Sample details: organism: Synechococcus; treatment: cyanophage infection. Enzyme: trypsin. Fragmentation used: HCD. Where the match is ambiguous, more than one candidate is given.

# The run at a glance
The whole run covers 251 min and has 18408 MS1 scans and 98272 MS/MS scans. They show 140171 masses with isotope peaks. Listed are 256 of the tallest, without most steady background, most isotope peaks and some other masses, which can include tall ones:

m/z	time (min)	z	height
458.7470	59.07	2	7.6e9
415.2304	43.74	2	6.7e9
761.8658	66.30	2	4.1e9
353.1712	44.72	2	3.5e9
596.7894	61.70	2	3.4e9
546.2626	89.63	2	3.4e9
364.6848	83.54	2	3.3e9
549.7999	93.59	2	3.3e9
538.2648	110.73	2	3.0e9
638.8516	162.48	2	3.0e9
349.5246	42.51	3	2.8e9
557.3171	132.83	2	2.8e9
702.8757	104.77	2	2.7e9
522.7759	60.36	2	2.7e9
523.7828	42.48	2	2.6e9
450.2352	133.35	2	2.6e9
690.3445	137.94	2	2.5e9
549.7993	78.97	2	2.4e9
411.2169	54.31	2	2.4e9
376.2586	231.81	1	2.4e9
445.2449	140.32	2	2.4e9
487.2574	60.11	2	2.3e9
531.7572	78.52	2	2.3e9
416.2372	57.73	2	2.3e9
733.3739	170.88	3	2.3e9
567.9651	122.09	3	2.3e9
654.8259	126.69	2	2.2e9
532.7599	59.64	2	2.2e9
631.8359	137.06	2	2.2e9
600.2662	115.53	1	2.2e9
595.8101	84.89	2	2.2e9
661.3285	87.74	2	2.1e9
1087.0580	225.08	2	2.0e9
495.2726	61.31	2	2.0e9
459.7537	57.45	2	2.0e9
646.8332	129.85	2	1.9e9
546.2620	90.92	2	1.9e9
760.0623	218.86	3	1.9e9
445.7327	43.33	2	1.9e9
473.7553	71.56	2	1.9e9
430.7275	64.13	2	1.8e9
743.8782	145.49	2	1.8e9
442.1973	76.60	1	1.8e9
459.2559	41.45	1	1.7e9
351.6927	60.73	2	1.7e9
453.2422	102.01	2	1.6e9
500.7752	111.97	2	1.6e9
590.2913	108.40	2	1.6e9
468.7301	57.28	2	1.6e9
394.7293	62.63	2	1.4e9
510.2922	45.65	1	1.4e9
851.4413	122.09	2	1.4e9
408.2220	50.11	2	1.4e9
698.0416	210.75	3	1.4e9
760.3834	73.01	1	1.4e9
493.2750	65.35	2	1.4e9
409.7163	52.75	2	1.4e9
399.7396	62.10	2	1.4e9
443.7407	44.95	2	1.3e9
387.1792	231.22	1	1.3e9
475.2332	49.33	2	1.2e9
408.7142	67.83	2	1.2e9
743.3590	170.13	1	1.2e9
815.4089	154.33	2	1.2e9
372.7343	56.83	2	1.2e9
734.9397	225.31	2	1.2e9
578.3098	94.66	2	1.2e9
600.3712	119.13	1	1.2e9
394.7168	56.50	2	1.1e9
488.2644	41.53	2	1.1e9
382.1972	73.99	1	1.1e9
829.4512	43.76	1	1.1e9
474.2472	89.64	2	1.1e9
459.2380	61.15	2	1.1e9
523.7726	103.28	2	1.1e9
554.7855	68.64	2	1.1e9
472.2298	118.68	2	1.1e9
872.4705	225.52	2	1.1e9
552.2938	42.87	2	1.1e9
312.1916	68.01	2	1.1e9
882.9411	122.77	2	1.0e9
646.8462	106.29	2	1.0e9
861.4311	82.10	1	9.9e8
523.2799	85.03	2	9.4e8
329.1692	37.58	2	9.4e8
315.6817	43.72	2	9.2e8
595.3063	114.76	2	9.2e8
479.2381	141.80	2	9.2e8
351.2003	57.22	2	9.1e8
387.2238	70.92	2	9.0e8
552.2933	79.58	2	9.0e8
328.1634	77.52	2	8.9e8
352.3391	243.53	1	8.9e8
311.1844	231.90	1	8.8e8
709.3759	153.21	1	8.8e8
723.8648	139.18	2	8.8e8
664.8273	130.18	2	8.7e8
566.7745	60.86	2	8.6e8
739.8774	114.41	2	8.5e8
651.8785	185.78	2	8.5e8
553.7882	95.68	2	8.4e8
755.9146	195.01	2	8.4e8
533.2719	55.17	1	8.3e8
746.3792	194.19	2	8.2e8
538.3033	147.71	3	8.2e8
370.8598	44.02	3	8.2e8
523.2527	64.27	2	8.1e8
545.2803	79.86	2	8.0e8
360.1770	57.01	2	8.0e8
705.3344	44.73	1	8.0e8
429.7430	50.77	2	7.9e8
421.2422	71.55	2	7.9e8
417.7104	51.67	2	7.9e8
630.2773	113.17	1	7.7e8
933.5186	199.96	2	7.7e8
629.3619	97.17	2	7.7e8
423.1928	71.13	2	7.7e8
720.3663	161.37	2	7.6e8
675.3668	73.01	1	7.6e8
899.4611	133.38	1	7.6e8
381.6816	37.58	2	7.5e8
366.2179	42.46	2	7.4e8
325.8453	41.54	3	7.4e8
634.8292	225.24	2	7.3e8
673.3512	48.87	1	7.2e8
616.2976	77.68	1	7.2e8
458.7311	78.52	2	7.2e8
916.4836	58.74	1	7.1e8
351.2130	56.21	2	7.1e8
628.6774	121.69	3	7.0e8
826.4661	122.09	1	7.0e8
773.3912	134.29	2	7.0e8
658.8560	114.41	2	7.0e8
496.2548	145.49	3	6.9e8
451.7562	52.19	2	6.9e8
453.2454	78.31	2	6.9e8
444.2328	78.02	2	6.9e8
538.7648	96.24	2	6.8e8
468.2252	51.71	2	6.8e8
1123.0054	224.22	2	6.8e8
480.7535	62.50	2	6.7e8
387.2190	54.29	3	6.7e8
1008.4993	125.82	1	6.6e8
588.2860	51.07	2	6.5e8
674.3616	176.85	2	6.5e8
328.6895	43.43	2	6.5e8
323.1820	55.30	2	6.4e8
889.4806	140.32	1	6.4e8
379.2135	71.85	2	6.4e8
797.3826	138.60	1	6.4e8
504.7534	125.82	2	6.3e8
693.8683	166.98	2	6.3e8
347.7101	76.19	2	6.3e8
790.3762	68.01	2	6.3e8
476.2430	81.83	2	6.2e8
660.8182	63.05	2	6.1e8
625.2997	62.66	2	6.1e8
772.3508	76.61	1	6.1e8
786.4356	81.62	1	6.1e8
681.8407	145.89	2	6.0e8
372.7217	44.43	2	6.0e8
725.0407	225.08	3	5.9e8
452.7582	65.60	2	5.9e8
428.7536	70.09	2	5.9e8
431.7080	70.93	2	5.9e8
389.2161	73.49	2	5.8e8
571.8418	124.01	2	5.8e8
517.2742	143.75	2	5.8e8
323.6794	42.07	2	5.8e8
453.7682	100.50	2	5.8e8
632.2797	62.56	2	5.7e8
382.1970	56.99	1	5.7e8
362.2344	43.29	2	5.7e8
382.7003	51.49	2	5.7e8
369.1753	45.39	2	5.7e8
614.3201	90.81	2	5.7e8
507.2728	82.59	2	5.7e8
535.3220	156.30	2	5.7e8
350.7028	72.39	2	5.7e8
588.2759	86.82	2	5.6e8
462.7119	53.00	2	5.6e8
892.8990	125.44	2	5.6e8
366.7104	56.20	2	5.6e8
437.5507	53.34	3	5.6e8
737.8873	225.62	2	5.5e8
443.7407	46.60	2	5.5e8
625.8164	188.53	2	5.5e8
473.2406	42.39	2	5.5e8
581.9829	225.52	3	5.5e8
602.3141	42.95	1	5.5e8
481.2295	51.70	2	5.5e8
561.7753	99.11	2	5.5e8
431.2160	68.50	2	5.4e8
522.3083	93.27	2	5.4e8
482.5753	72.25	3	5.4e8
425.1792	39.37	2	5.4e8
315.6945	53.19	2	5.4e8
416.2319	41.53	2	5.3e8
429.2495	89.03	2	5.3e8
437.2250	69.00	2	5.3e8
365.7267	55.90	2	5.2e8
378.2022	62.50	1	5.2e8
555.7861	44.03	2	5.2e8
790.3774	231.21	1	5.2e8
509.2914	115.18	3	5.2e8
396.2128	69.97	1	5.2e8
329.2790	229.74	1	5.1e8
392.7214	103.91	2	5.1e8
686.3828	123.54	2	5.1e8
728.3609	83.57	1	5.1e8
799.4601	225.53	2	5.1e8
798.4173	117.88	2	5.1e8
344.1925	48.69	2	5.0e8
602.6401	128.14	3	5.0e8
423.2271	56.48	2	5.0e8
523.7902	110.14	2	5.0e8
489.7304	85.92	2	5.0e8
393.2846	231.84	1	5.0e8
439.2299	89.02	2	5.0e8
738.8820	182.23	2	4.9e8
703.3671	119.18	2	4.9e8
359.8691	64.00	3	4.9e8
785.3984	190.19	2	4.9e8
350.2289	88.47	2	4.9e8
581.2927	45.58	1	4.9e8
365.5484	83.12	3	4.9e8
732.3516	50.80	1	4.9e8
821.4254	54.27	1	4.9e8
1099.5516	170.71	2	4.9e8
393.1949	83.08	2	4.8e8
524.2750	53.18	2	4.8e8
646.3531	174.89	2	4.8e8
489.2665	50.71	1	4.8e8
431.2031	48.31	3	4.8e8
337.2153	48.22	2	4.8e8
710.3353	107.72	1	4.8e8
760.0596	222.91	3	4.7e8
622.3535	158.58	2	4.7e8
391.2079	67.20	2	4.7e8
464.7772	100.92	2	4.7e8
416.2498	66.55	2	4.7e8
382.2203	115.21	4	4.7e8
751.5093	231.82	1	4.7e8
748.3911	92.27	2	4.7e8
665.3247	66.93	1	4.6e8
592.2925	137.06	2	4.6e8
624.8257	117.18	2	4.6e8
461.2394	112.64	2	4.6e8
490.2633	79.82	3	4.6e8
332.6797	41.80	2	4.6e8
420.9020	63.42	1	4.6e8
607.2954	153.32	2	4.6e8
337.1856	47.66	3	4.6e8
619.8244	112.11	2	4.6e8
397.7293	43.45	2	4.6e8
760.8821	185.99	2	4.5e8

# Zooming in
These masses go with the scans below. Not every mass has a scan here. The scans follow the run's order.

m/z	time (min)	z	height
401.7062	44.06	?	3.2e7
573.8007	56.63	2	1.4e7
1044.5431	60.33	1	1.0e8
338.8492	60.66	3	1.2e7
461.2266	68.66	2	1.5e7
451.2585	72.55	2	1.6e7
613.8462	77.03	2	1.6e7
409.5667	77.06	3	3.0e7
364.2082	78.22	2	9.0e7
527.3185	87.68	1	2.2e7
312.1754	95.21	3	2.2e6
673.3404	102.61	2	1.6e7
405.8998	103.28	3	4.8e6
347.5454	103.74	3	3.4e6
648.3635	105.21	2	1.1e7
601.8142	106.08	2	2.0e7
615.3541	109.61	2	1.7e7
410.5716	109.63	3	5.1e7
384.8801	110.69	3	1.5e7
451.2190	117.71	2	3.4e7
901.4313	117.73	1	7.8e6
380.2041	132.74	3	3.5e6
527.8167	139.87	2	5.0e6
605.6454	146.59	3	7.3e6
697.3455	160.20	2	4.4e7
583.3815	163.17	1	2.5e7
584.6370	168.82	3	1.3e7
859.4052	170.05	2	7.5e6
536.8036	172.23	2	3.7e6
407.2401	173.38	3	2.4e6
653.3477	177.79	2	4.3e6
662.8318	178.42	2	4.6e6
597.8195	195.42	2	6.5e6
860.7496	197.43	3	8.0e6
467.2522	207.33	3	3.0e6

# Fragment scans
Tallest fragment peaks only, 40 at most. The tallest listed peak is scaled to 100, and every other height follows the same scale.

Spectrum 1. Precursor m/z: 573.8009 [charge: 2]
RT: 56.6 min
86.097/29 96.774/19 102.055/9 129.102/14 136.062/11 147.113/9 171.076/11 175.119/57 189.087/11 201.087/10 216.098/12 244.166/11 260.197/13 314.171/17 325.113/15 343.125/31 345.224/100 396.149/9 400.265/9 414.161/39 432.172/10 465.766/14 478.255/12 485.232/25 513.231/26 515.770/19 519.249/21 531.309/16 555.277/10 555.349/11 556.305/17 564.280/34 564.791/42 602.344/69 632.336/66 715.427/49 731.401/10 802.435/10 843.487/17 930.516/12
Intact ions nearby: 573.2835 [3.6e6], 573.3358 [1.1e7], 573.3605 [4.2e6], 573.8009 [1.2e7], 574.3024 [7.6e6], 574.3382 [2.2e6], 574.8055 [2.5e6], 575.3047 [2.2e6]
Peptide call: ESSGAIAMRPK [0.99]
Matched peaks:
y1 +K: 147.113
y2 +P: 244.166
y3 +R: 400.265
y4 +M: 531.309
y5 +A: 602.344
y6 +I: 715.427
y8 +GA: 843.487
y9 +S: 930.516
y9(2+): 465.766
b5: 432.172
y1-H2O: 129.102
b4-H2O: 343.125
b5-H2O: 414.161
a1: 102.055
a2: 189.087
parent-H2O(2+): 564.791
int SGA: 216.098
immonium L/I: 86.097

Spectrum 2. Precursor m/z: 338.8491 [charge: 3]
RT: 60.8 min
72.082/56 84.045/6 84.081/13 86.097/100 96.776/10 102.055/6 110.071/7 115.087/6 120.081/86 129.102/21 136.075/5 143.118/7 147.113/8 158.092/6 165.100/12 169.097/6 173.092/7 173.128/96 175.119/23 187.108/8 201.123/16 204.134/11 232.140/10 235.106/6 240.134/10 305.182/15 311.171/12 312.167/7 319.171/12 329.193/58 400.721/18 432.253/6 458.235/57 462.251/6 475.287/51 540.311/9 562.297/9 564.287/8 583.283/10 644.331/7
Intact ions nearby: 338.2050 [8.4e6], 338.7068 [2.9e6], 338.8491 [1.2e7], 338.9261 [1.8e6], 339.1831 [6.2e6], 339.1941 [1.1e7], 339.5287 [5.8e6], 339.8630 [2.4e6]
Peptide call: VDRPDLSGR [0.99]
Matched peaks:
y1 +R: 175.119
y2 +G: 232.140
y3 +S: 319.171
y4 +L: 432.253
y6 +PD: 644.331
y7(2+) +R: 400.721
y8(2+) +D: 458.235
b5: 583.283
y1-NH3: 158.092
a2: 187.108
immonium V: 72.082
immonium L/I: 86.097

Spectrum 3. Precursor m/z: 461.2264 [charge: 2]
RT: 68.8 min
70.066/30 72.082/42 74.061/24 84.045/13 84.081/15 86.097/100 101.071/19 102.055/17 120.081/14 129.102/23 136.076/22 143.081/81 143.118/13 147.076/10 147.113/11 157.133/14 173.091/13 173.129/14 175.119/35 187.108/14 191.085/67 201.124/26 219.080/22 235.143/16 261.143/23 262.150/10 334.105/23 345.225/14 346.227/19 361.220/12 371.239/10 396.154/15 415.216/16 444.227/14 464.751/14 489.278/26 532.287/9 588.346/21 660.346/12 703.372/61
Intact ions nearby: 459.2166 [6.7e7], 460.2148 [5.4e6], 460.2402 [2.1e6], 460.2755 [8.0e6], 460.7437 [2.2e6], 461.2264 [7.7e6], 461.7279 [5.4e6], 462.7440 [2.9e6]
Peptide call: SMDVQVSR [0.99]
Matched peaks:
y1 +R: 175.119
y2 +S: 262.150
y3 +V: 361.220
y4 +Q: 489.278
y5 +V: 588.346
y6 +D: 703.372
b2 +SM: 219.080
b3 +D: 334.105
a2: 191.085
immonium V: 72.082
immonium Q-NH3: 84.045
immonium Q: 101.071

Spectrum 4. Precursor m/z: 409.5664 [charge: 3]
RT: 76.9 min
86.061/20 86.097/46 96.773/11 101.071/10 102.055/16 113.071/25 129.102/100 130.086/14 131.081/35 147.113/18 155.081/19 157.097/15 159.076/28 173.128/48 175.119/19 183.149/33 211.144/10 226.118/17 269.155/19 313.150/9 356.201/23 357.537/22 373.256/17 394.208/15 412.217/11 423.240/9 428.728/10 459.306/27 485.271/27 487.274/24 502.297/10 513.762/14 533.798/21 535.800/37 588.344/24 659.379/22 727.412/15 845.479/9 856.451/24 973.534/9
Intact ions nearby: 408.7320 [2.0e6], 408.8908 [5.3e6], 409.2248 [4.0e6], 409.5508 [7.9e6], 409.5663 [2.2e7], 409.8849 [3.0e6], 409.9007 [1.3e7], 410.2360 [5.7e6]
Peptide call: GVPGASVAEGVRK [0.99]
Matched peaks:
y1 +K: 147.113
y4 +GVR: 459.306
y5 +E: 588.344
y6 +A: 659.379
y8 +SV: 845.479
y8(2+): 423.240
y10 +GA: 973.534
y10(2+): 487.274
y11(2+) +P: 535.800
y11(3+): 357.537
b2 +GV: 157.097
y1-NH3: 130.086
a2: 129.102
int PGA: 226.118
int PGAS: 313.150
int PGASV: 412.217
immonium E: 102.055

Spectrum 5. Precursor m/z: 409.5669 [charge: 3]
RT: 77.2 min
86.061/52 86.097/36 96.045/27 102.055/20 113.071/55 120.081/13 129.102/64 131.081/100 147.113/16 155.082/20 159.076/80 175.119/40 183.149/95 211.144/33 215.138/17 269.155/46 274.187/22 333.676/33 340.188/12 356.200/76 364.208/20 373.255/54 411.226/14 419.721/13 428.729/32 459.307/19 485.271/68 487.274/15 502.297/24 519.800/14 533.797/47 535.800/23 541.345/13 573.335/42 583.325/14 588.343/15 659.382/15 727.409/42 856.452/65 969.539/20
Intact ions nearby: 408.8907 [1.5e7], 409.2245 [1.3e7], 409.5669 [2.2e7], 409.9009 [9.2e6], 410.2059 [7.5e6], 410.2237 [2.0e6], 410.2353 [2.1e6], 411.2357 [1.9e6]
The same precursor as scan 4 and at about the same time. Recurring here: scan 4's y1, y4, y5, y6, y10(2+) and y11(2+).
Peptide call: GVPGASVAEGVRK [0.90]
Matched peaks:
y1 +K: 147.113
y4 +GVR: 459.307
y5 +E: 588.343
y6 +A: 659.382
y10(2+): 487.274
y11(2+) +P: 535.800
a2: 129.102
immonium E: 102.055

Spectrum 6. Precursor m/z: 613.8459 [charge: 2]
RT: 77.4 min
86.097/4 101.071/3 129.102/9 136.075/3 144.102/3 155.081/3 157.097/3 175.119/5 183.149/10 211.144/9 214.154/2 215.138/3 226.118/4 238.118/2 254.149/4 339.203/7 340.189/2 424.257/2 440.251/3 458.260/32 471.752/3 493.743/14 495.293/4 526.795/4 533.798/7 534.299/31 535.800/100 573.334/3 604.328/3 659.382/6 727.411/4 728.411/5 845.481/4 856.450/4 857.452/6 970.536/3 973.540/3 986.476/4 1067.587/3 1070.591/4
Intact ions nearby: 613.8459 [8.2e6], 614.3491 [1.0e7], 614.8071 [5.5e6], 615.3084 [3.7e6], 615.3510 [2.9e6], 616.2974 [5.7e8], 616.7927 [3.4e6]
Same neutral mass as scan 4, in a different charge state. The peaks in common include that scan's b2, y6, y8, y10 and y11(2+).
Peptide call: GVPGASVAEGVRK [0.70]
Matched peaks:
y6: 659.382
y8 +SV: 845.481
y10 +GA: 973.540
y11 +P: 1070.591
y11(2+): 535.800
b2 +GV: 157.097
b3 +P: 254.149
y11-H2O(2+): 526.795
a2: 129.102
int PG: 155.081
int PGA: 226.118

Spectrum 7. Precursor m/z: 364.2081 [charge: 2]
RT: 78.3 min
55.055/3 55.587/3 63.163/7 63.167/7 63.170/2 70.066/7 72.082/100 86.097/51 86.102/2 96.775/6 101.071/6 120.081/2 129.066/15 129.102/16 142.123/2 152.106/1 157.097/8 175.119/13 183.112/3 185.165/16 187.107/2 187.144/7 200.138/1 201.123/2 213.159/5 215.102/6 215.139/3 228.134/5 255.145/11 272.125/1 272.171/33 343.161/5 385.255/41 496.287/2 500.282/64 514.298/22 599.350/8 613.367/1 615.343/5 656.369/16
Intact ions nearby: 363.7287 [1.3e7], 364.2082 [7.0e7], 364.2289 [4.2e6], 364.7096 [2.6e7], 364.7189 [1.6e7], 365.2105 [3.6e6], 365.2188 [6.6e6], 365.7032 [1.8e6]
Peptide call: AGVDLPR [0.50]; or AGVDIPR [0.50]
Matched peaks for the leading candidate:
y1 +R: 175.119
y2 +P: 272.171
y3 +L: 385.255
y4 +D: 500.282
y5 +V: 599.350
y6 +G: 656.369
b2 +AG: 129.066
b3 +V: 228.134
b4 +D: 343.161
y2-NH3: 255.145
a2: 101.071
a3: 200.138
int GV-CO: 129.102
int GV: 157.097
int VD-CO: 187.107
int VD: 215.102
int GVD: 272.125
immonium P: 70.066
immonium V: 72.082
immonium L/I: 86.097

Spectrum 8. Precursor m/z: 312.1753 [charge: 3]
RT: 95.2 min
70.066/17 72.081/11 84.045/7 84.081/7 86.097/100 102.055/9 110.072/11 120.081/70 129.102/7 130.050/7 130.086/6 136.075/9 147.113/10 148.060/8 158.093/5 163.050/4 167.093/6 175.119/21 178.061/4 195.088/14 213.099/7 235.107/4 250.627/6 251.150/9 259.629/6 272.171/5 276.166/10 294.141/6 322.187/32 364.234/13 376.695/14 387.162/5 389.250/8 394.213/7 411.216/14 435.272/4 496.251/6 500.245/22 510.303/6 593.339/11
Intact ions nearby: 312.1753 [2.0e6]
Peptide call: IRDDLFR [0.95]
Matched peaks:
y1 +R: 175.119
y2 +F: 322.187
y3 +L: 435.272
y6(2+) +RDD: 411.216
b4: 500.245
b4(2+): 250.627
y1-NH3: 158.093
int RDD: 387.162
immonium L/I: 86.097
immonium F: 120.081

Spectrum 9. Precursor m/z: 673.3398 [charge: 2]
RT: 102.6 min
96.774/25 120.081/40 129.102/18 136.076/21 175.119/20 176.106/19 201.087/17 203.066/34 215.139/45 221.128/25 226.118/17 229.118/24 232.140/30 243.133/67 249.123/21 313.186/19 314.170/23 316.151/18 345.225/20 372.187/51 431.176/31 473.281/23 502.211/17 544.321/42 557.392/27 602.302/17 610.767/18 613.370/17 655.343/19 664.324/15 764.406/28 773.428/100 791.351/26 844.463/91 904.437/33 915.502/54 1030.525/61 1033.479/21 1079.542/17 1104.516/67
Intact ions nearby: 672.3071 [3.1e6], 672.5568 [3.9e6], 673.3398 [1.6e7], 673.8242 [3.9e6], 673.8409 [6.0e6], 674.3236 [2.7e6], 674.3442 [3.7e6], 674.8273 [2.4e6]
Peptide call: SDLDAATQAQLGR [0.99]
Matched peaks:
y1 +R: 175.119
y2 +G: 232.140
y3 +L: 345.225
y4 +Q: 473.281
y5 +A: 544.321
y7 +TQ: 773.428
y8 +A: 844.463
y9 +A: 915.502
y10 +D: 1030.525
b2 +SD: 203.066
b3 +L: 316.151
b4 +D: 431.176
b5 +A: 502.211
y6-NH3: 655.343
parent-H2O(2+): 664.324
int DL: 229.118
int AQL: 313.186
int AATQ: 372.187

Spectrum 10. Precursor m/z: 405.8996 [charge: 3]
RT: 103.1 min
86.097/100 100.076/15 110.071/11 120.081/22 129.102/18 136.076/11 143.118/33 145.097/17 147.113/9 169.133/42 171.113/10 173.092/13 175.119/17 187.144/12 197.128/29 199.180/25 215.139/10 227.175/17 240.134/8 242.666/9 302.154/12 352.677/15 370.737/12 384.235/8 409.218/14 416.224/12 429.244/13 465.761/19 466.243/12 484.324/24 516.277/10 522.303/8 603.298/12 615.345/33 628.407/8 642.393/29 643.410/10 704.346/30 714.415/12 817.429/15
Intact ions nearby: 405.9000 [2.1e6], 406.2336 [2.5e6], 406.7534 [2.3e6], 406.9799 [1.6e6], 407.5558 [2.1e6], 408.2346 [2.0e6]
Peptide call: ATLLITHYQR [0.70]; or ATILITHYQR [0.30]
Matched peaks for the leading candidate:
y1 +R: 175.119
y3 +YQ: 466.243
y4 +H: 603.298
y4(2+): 302.154
y5 +T: 704.346
y5(2+): 352.677
y6 +I: 817.429
y6(2+): 409.218
y7(2+) +L: 465.761
y8(2+) +L: 522.303
b2 +AT: 173.092
a2: 145.097
int TL-CO: 187.144
int TL-H2O: 197.128
int LL-CO: 199.180
int TL: 215.139
int LL: 227.175
immonium L/I: 86.097
immonium H: 110.071
immonium Y: 136.076

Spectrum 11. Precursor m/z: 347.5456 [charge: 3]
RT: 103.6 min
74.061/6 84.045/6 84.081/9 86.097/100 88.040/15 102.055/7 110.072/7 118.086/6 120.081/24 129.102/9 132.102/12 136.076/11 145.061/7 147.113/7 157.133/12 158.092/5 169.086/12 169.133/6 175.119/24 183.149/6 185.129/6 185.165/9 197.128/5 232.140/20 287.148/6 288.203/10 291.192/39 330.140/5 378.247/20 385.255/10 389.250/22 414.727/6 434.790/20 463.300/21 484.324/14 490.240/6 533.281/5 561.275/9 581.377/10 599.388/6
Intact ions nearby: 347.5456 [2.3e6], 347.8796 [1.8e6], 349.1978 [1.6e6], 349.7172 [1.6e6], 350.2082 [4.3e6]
Peptide call: unknown

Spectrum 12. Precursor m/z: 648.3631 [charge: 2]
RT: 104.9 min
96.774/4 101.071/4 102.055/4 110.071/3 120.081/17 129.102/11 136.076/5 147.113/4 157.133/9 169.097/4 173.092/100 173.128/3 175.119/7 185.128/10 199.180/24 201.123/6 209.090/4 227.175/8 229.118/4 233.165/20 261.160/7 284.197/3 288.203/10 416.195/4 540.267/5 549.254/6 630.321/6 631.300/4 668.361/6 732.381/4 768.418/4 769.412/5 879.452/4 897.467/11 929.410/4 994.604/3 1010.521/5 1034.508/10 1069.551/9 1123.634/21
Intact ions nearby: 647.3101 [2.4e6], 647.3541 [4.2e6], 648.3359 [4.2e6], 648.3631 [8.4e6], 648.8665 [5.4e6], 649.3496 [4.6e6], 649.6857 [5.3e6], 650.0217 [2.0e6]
Peptide call: LIGATKPLEAEPG [0.60]
Matched peaks:
y2 +PG: 173.092
y11: 1069.551
b2 +LI: 227.175
b3 +G: 284.197
b11: 1123.634
a2: 199.180
int PLEAE: 540.267
immonium E: 102.055

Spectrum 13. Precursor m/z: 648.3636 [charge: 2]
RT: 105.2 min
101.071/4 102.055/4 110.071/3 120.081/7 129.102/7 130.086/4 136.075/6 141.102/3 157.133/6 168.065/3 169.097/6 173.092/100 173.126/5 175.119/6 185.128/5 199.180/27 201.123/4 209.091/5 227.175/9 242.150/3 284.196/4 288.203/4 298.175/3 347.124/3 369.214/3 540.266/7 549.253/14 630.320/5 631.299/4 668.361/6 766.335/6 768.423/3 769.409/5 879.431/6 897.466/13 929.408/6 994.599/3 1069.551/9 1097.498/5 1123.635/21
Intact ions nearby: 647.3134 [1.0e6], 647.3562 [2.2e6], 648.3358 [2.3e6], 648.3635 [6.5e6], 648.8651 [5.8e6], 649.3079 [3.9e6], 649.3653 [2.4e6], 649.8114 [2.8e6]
Peptide call: LIGATKPLEAEPG [0.50]
Matched peaks:
y2 +PG: 173.092
y11: 1069.551
b2 +LI: 227.175
b3 +G: 284.196
b10: 994.599
b11 +E: 1123.635
a2: 199.180
int IGA: 242.150
int PLEAE: 540.266
immonium E: 102.055

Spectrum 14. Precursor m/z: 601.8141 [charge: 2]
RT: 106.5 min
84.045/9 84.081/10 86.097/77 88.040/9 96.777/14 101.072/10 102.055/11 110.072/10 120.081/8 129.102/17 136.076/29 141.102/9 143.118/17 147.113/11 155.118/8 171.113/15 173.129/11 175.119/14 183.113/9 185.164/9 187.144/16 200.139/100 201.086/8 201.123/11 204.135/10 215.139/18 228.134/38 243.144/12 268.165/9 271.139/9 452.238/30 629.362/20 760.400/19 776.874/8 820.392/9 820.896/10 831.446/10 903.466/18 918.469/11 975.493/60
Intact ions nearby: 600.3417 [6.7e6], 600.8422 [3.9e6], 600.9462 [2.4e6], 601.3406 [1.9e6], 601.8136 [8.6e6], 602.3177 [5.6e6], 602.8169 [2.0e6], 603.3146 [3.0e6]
Peptide call: NIGSAMGPTGLGK [0.99]
Matched peaks:
y1 +K: 147.113
y2 +G: 204.135
y7: 629.362
y8 +M: 760.400
y9 +A: 831.446
y10 +S: 918.469
y11 +G: 975.493
b2 +NI: 228.134
y1-H2O: 129.102
a2: 200.139
int IG-CO: 143.118
int IG: 171.113
immonium K-NH3: 84.081
immonium L/I: 86.097

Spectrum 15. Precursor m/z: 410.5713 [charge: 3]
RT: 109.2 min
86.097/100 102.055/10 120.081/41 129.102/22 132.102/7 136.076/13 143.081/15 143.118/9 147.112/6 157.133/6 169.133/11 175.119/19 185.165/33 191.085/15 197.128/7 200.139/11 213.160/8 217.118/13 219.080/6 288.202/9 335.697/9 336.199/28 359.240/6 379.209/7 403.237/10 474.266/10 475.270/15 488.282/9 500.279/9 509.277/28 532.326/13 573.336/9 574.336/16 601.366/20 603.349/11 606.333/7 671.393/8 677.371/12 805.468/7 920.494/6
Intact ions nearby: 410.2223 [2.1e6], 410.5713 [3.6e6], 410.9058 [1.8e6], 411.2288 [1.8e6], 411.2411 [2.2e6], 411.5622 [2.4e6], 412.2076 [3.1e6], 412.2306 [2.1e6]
Peptide call: LVPDKANLGFR [0.99]
Matched peaks:
y1 +R: 175.119
y3 +GF: 379.209
y5 +NL: 606.333
y6 +A: 677.371
y7 +K: 805.468
y7(2+): 403.237
y8 +D: 920.494
y9(2+) +P: 509.277
b2 +LV: 213.160
y4-NH3: 475.270
a2: 185.165
int VP-CO: 169.133
int VP: 197.128
int KA: 200.139
immonium L/I: 86.097
immonium F: 120.081

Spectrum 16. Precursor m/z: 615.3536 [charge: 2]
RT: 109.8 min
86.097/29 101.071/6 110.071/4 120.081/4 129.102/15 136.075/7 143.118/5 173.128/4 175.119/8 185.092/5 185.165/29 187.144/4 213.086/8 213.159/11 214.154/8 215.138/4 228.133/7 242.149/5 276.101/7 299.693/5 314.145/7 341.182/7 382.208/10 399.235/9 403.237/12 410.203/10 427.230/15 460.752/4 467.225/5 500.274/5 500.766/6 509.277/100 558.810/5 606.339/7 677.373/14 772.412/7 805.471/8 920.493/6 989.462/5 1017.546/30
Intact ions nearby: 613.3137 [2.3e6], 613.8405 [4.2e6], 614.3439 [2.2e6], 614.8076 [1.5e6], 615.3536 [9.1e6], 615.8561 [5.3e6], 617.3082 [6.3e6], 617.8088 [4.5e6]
Same neutral mass as scan 15, in a different charge state. Shared peaks include scan 15's b2, y1, y5, y6, y7, y7(2+), y8 and y9(2+).
Peptide call: LVPDKANLGFR [0.99]
Matched peaks:
y1 +R: 175.119
y5: 606.339
y6 +A: 677.373
y7 +K: 805.471
y7(2+): 403.237
y8 +D: 920.493
y8(2+): 460.752
y9 +P: 1017.546
y9(2+): 509.277
y10(2+) +V: 558.810
b2 +LV: 213.159
y9-H2O(2+): 500.274
y9-NH3(2+): 500.766
a2: 185.165
int PD-CO: 185.092
int PD: 213.086
int NL: 228.133
int PDK: 341.182
immonium L/I: 86.097
immonium F: 120.081

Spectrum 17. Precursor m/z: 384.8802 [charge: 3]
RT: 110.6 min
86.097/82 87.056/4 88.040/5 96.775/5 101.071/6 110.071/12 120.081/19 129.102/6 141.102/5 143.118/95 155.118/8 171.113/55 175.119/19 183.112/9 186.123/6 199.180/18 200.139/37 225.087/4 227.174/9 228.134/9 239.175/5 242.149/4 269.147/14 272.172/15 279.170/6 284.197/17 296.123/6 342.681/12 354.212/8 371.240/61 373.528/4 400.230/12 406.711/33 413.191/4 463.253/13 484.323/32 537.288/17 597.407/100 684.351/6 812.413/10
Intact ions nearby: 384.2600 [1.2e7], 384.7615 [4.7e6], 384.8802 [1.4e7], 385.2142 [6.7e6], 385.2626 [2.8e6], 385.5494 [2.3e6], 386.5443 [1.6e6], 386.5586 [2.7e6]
Peptide call: NLIGAFHQPR [0.99]
Matched peaks:
y1 +R: 175.119
y2 +P: 272.172
y3 +Q: 400.230
y4 +H: 537.288
y4(2+): 269.147
y5 +F: 684.351
y5(2+): 342.681
y7 +GA: 812.413
y7(2+): 406.711
y8(2+) +I: 463.253
b2 +NL: 228.134
a1: 87.056
a2: 200.139
int IGA: 242.149
int LIG: 284.197
int FHQ: 413.191
immonium L/I: 86.097
immonium Q: 101.071
immonium H: 110.071
immonium F: 120.081

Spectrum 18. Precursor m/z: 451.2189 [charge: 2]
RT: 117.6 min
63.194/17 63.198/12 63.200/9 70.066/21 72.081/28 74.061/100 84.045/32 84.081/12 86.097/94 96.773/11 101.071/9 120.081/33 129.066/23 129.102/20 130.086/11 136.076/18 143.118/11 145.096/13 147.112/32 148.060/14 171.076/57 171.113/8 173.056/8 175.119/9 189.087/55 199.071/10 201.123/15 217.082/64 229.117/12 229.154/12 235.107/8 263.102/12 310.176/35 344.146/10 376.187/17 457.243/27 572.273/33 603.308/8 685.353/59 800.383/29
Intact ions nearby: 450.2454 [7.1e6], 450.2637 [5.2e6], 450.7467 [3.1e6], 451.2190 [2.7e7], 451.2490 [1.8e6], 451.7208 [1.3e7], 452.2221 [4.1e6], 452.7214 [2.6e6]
Peptide call: TDLDFYK [0.99]
Matched peaks:
y1 +K: 147.112
y2 +Y: 310.176
y3 +F: 457.243
y4 +D: 572.273
y5 +L: 685.353
y6 +D: 800.383
b2 +TD: 217.082
y1-H2O: 129.102
y1-NH3: 130.086
b2-H2O: 199.071
a1: 74.061
a2: 189.087
int DL-CO: 201.123
int DL: 229.117
int DF-CO: 235.107
int DF: 263.102
int DLD: 344.146
int LDF: 376.187
immonium K-NH3: 84.081
immonium L/I: 86.097
immonium F: 120.081
immonium Y: 136.076

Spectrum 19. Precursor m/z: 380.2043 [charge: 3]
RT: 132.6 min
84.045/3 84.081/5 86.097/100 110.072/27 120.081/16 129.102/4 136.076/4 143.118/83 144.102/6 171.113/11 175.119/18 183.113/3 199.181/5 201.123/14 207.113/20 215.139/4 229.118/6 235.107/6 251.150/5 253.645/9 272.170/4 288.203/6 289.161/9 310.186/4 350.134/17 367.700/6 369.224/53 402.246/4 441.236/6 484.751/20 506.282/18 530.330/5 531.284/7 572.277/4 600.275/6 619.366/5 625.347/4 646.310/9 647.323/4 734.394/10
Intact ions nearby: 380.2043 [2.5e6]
Peptide call: GISFDIHPPR [0.99]
Matched peaks:
y1 +R: 175.119
y2 +P: 272.170
y3 +P: 369.224
y4 +H: 506.282
y4(2+): 253.645
y5 +I: 619.366
y5(2+): 310.186
y6 +D: 734.394
y6(2+): 367.700
y7(2+) +F: 441.236
y8(2+) +S: 484.751
b2 +GI: 171.113
a2: 143.118
int IS-H2O: 183.113
int IS: 201.123
int SF-CO: 207.113
int DI: 229.118
int SF: 235.107
int IH: 251.150
int SFD: 350.134
immonium L/I: 86.097
immonium H: 110.072
immonium F: 120.081

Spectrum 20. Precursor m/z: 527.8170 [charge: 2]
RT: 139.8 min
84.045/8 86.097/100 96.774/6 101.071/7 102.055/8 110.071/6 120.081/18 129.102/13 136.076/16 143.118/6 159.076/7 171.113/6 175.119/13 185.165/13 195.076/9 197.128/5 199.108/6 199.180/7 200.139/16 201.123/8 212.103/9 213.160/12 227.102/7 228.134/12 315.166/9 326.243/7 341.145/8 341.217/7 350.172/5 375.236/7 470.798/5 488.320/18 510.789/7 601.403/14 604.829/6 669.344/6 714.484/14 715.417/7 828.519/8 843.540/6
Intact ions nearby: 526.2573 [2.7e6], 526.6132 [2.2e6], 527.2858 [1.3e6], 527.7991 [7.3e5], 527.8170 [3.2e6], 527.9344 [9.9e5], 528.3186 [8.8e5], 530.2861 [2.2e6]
Peptide call: NPELILTVR [0.90]; or NPELIITVR [0.05]
Matched peaks for the leading candidate:
y1 +R: 175.119
y3 +TV: 375.236
y4 +L: 488.320
y5 +I: 601.403
y6 +L: 714.484
y8(2+) +PE: 470.798
b2 +NP: 212.103
b3 +E: 341.145
b2-NH3: 195.076
int PE-CO: 199.108
int TV: 201.123
int PE: 227.102
immonium E-H2O: 84.045
immonium L/I: 86.097
immonium E: 102.055

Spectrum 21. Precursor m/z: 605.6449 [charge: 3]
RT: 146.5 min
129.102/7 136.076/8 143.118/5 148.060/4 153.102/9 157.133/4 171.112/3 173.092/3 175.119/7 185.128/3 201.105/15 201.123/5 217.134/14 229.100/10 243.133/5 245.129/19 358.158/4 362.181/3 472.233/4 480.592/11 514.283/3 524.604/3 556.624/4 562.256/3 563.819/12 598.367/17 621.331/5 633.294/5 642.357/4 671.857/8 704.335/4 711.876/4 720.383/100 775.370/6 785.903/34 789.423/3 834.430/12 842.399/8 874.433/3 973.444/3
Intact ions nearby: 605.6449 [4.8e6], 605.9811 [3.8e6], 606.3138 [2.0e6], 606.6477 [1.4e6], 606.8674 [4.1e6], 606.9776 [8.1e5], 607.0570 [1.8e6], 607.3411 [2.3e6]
Peptide call: FPMPTDVTGRDPVAVGR [0.99]
Matched peaks:
y1 +R: 175.119
y6: 598.367
y10(2+): 514.283
y11(2+) +V: 563.819
y12(2+) +D: 621.331
y13(2+) +T: 671.857
y14(2+) +P: 720.383
y14(3+): 480.592
y15(2+) +M: 785.903
y16(2+) +P: 834.430
y16(3+): 556.624
b2 +FP: 245.129
y14-NH3(2+): 711.876
b3-H2O: 358.158
a2: 217.134
int VA-CO: 143.118
int VA: 171.112
int PM-CO: 201.105
int VT: 201.123
int PM: 229.100

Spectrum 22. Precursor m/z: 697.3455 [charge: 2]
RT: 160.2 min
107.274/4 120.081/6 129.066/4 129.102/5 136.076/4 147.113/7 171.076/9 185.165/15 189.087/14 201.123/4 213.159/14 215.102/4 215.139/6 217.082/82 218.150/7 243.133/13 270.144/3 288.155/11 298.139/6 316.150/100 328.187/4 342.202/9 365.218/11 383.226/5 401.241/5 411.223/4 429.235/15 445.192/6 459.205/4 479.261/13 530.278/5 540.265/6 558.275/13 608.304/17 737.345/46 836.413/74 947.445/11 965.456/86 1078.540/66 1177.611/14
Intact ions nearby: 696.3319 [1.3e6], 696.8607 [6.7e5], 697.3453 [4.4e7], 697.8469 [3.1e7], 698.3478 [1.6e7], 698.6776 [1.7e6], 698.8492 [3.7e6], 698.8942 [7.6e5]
Peptide call: TDVLEVEENFAK [0.99]
Matched peaks:
y1 +K: 147.113
y2 +A: 218.150
y3 +F: 365.218
y4 +N: 479.261
y5 +E: 608.304
y6 +E: 737.345
y7 +V: 836.413
y8 +E: 965.456
y9 +L: 1078.540
y10 +V: 1177.611
b2 +TD: 217.082
b3 +V: 316.150
b4 +L: 429.235
b5 +E: 558.275
y1-H2O: 129.102
y2-NH3: 201.123
y8-H2O: 947.445
b3-H2O: 298.139
b4-H2O: 411.223
b5-H2O: 540.265
a2: 189.087
a3: 288.155
a4: 401.241
a5: 530.278
int VL-CO: 185.165
int VL: 213.159
int DV: 215.102
int LE-CO: 215.139
int LE: 243.133
int DVL: 328.187
int VLE: 342.202
immonium F: 120.081

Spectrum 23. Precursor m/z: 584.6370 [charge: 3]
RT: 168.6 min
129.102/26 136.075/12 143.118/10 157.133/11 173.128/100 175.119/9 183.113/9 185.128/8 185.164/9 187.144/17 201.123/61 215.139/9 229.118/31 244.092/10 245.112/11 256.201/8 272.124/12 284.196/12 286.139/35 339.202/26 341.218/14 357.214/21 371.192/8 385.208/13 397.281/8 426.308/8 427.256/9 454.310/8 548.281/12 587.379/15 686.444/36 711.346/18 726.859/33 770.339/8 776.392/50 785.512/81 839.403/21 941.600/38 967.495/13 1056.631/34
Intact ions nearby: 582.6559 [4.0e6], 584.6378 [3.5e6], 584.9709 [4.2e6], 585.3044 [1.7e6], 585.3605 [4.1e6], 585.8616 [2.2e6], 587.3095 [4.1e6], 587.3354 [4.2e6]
Peptide call: SLVNEELKQYFRPE [0.99]
Matched peaks:
y2 +PE: 245.112
y4 +FR: 548.281
y5 +Y: 711.346
y6 +Q: 839.403
y7 +K: 967.495
y11(2+): 726.859
y12(2+) +V: 776.392
b2 +SL: 201.123
b2-H2O: 183.113
a2: 173.128
immonium Y: 136.075

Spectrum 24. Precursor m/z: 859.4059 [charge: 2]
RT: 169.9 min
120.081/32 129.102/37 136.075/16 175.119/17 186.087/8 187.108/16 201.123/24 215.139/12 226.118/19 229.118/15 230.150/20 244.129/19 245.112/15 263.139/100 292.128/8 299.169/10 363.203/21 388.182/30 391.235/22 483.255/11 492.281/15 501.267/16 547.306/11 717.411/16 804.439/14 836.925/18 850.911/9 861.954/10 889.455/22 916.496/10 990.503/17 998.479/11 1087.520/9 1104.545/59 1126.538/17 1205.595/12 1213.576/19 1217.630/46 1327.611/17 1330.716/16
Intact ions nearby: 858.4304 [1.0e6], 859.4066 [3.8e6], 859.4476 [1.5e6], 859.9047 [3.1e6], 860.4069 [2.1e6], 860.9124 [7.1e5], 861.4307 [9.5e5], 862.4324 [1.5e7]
Peptide call: VSGFNSGADDYLTKPF [0.99]
Matched peaks:
y2 +PF: 263.139
y3 +K: 391.235
y4 +T: 492.281
y8: 998.479
y10 +GA: 1126.538
y11 +S: 1213.576
y12 +N: 1327.611
b2 +VS: 187.108
b3 +G: 244.129
b3-H2O: 226.118
int SGF: 292.128
immonium F: 120.081
immonium Y: 136.075

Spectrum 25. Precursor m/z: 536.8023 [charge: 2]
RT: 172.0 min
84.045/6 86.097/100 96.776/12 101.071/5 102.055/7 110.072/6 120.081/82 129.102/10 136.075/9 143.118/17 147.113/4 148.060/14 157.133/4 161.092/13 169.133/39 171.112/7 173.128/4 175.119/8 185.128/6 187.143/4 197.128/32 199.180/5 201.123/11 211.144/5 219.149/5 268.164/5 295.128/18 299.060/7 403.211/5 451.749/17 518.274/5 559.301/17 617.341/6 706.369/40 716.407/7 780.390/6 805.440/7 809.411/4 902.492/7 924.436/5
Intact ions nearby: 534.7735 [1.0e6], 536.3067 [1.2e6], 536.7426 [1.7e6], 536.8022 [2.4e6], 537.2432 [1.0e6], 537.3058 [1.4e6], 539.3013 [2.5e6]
Peptide call: GLPVFGVMPR [0.99]
Matched peaks:
y1 +R: 175.119
y3 +MP: 403.211
y5 +GV: 559.301
y6 +F: 706.369
y7 +V: 805.440
y8 +P: 902.492
y8(2+): 451.749
b2 +GL: 171.112
b3 +P: 268.164
a2: 143.118
int PV-CO: 169.133
int PV: 197.128
int LP: 211.144
immonium L/I: 86.097
immonium F: 120.081

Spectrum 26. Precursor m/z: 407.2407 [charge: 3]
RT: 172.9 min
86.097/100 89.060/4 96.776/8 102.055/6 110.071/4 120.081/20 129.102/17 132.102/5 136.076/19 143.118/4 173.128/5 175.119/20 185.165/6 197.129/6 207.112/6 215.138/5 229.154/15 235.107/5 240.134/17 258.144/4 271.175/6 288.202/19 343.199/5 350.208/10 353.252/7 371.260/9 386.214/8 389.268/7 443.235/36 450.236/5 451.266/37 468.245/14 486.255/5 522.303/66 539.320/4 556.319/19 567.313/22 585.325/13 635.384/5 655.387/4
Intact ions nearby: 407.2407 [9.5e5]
Peptide call: EVKDILAYLR [0.98]
Matched peaks:
y1 +R: 175.119
y2 +L: 288.202
y3 +Y: 451.266
y4 +A: 522.303
y5 +L: 635.384
b5: 585.325
y2-NH3: 271.175
b5-H2O: 567.313
a1: 102.055
int AY-CO: 207.112
int AY: 235.107
int VKD: 343.199
immonium L/I: 86.097
immonium Y: 136.076

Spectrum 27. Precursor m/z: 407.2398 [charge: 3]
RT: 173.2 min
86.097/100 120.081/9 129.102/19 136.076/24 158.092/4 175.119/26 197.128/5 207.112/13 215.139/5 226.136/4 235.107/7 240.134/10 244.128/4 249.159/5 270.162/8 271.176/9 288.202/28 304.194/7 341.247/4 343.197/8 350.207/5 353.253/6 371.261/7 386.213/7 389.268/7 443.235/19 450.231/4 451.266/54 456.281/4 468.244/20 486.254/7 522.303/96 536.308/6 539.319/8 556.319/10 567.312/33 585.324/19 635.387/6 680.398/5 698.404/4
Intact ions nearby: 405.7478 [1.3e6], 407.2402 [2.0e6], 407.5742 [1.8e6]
The same precursor as scan 26 and at about the same time. Recurring here: that scan's b5, y1, y2, y3, y4 and y5.
Peptide call: EVKDILAYLR [0.99]
Matched peaks:
y1 +R: 175.119
y2 +L: 288.202
y3 +Y: 451.266
y3(2+): 226.136
y4 +A: 522.303
y5 +L: 635.387
b5: 585.324
b6 +L: 698.404
y1-NH3: 158.092
y2-NH3: 271.176
b5-H2O: 567.312
b6-H2O: 680.398
int AY-CO: 207.112
int AY: 235.107
int KD: 244.128
int VKD: 343.197
int VKDI: 456.281
immonium L/I: 86.097
immonium Y: 136.076

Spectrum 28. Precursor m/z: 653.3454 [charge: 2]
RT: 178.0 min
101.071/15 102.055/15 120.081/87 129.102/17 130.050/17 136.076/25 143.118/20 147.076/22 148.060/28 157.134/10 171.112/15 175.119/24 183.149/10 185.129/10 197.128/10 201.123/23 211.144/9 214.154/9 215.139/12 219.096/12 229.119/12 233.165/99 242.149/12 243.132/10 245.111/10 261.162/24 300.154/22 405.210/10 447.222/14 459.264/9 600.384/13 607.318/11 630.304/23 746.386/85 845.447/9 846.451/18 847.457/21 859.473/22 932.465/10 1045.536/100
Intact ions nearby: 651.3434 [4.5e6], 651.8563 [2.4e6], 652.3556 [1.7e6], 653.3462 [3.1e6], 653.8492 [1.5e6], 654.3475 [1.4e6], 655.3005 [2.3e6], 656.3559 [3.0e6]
Peptide call: FIGELPLMTER [0.99]
Matched peaks:
y1 +R: 175.119
y3 +TE: 405.210
y6 +PLM: 746.386
y7 +L: 859.473
y9 +GE: 1045.536
b2 +FI: 261.162
b4 +GE: 447.222
a2: 233.165
int IG-CO: 143.118
int IG: 171.112
int LP-CO: 183.149
int LP: 211.144
int EL-CO: 215.139
int EL: 243.132
int IGE: 300.154
immonium E: 102.055
immonium F: 120.081

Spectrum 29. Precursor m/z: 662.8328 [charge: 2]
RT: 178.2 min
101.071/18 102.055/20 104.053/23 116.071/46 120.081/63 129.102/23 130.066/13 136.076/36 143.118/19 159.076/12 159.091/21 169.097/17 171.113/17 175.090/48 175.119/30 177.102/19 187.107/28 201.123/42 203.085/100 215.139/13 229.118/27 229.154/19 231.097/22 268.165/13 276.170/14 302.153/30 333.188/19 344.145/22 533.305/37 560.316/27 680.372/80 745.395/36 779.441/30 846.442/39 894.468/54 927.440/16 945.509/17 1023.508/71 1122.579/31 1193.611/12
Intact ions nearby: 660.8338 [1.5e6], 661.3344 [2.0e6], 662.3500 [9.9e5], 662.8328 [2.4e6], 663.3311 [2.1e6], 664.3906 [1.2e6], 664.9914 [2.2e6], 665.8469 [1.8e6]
Peptide call: MAVEDVFSITGR [0.99]
Matched peaks:
y1 +R: 175.119
y3 +TG: 333.188
y5 +SI: 533.305
y6 +F: 680.372
y7 +V: 779.441
y8 +D: 894.468
y9 +E: 1023.508
y10 +V: 1122.579
y11 +A: 1193.611
b2 +MA: 203.085
b3 +V: 302.153
a2: 175.090
int AV-CO: 143.118
int TG: 159.076
int AV: 171.113
int SI: 201.123
int IT: 215.139
int VE: 229.118
int VED: 344.145
immonium E: 102.055
immonium M: 104.053
immonium F: 120.081

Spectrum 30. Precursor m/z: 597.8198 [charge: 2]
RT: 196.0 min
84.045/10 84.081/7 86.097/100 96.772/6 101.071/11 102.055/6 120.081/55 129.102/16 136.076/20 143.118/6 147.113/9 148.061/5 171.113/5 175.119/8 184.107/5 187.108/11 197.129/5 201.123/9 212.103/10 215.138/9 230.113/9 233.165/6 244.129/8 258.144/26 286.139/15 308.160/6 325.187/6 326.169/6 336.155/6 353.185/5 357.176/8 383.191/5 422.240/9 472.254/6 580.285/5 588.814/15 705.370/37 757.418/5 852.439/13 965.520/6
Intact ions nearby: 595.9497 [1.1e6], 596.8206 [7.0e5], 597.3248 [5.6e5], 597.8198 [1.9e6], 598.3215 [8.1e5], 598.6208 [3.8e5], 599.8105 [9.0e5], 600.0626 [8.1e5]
Peptide call: QTIFPWFQK [0.99]
Matched peaks:
y1 +K: 147.113
y3 +FQ: 422.240
y5 +PW: 705.370
y5(2+): 353.185
y6 +F: 852.439
y7 +I: 965.520
b2 +QT: 230.113
y1-H2O: 129.102
y2-NH3: 258.144
b2-H2O: 212.103
b3-H2O: 325.187
b3-NH3: 326.169
b4-H2O: 472.254
a1: 101.071
parent-H2O(2+): 588.814
int TI-H2O: 197.129
int TI: 215.138
immonium Q-NH3: 84.045
immonium K-NH3: 84.081
immonium L/I: 86.097
immonium F: 120.081

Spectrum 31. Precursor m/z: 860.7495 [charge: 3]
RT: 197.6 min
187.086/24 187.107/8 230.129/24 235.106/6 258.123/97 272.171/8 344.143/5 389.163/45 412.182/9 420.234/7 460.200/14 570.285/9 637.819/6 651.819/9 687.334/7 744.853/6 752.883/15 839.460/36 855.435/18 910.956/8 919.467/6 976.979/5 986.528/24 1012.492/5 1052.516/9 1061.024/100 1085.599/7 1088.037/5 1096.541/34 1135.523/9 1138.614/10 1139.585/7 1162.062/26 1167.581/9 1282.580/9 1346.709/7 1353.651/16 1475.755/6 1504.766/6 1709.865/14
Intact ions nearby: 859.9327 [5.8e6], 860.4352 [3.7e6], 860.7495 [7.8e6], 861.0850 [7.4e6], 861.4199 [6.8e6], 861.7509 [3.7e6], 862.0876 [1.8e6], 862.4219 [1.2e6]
Peptide call: AWMAPADQPHENFVFPEEVLPR [0.99]
Matched peaks:
y2 +PR: 272.171
y7: 839.460
y7(2+): 420.234
y8 +F: 986.528
y9 +V: 1085.599
y11 +NF: 1346.709
y12 +E: 1475.755
y14 +PH: 1709.865
y14(2+): 855.435
y15(2+) +Q: 919.467
y16(2+) +D: 976.979
y17(2+) +A: 1012.492
y18(2+) +P: 1061.024
y19(2+) +A: 1096.541
y20(2+) +M: 1162.062
b2 +AW: 258.123
b3 +M: 389.163
b4 +A: 460.200
y15-NH3(2+): 910.956
y18-NH3(2+): 1052.516
y19-NH3(2+): 1088.037
a2: 230.129
int PADQ: 412.182

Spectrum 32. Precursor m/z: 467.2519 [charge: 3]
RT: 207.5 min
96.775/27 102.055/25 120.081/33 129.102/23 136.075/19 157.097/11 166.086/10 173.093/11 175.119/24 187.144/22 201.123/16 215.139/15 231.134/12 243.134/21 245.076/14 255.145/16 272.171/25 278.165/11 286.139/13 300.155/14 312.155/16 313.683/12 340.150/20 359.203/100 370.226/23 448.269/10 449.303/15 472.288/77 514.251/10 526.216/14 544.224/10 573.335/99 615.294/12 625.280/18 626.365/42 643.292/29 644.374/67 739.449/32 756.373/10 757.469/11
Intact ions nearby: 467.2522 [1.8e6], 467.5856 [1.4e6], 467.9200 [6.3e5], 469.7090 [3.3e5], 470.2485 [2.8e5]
Peptide call: EDLEGVLATLSPR [0.99]
Matched peaks:
y1 +R: 175.119
y2 +P: 272.171
y3 +S: 359.203
y4 +L: 472.288
y5 +T: 573.335
y6 +A: 644.374
b2 +ED: 245.076
b5 +LEG: 544.224
b6 +V: 643.292
b7 +L: 756.373
y2-NH3: 255.145
y5-H2O(2+): 278.165
y6-H2O: 626.365
y6-H2O(2+): 313.683
y7-H2O: 739.449
y7-H2O(2+): 370.226
y9-H2O(2+): 448.269
b3-H2O: 340.150
b5-H2O: 526.216
b6-H2O: 625.280
a1: 102.055
a6: 615.294
int GV-CO: 129.102
int GV: 157.097
int AT: 173.093
int TL-CO: 187.144
int LS: 201.123
int TL: 215.139
int LE: 243.134
int EGV: 286.139
int LEG: 300.155

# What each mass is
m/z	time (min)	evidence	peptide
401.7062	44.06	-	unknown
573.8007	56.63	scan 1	ESSGAIAMRPK
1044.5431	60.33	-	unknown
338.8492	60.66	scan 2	VDRPDLSGR
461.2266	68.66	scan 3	SMDVQVSR
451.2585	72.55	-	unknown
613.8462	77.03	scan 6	GVPGASVAEGVRK (uncertain)
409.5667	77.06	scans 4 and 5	GVPGASVAEGVRK
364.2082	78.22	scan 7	AGVDLPR (I or L uncertain)
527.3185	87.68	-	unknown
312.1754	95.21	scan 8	IRDDLFR
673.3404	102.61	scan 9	SDLDAATQAQLGR
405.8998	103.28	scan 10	ATLLITHYQR (I or L uncertain)
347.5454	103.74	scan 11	unknown
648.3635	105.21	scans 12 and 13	LIGATKPLEAEPG (uncertain)
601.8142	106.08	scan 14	NIGSAMGPTGLGK
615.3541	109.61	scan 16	LVPDKANLGFR
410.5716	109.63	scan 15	LVPDKANLGFR
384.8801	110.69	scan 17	NLIGAFHQPR
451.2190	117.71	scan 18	TDLDFYK
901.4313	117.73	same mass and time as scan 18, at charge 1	TDLDFYK
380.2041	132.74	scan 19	GISFDIHPPR
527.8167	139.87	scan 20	NPELILTVR
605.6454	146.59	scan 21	FPMPTDVTGRDPVAVGR
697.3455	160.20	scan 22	TDVLEVEENFAK
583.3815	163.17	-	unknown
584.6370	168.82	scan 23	SLVNEELKQYFRPE
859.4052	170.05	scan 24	VSGFNSGADDYLTKPF
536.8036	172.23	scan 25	GLPVFGVMPR
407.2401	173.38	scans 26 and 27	EVKDILAYLR
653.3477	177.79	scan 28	FIGELPLMTER
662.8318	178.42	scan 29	MAVEDVFSITGR
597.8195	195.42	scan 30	QTIFPWFQK
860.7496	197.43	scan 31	AWMAPADQPHENFVFPEEVLPR
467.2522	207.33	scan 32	EDLEGVLATLSPR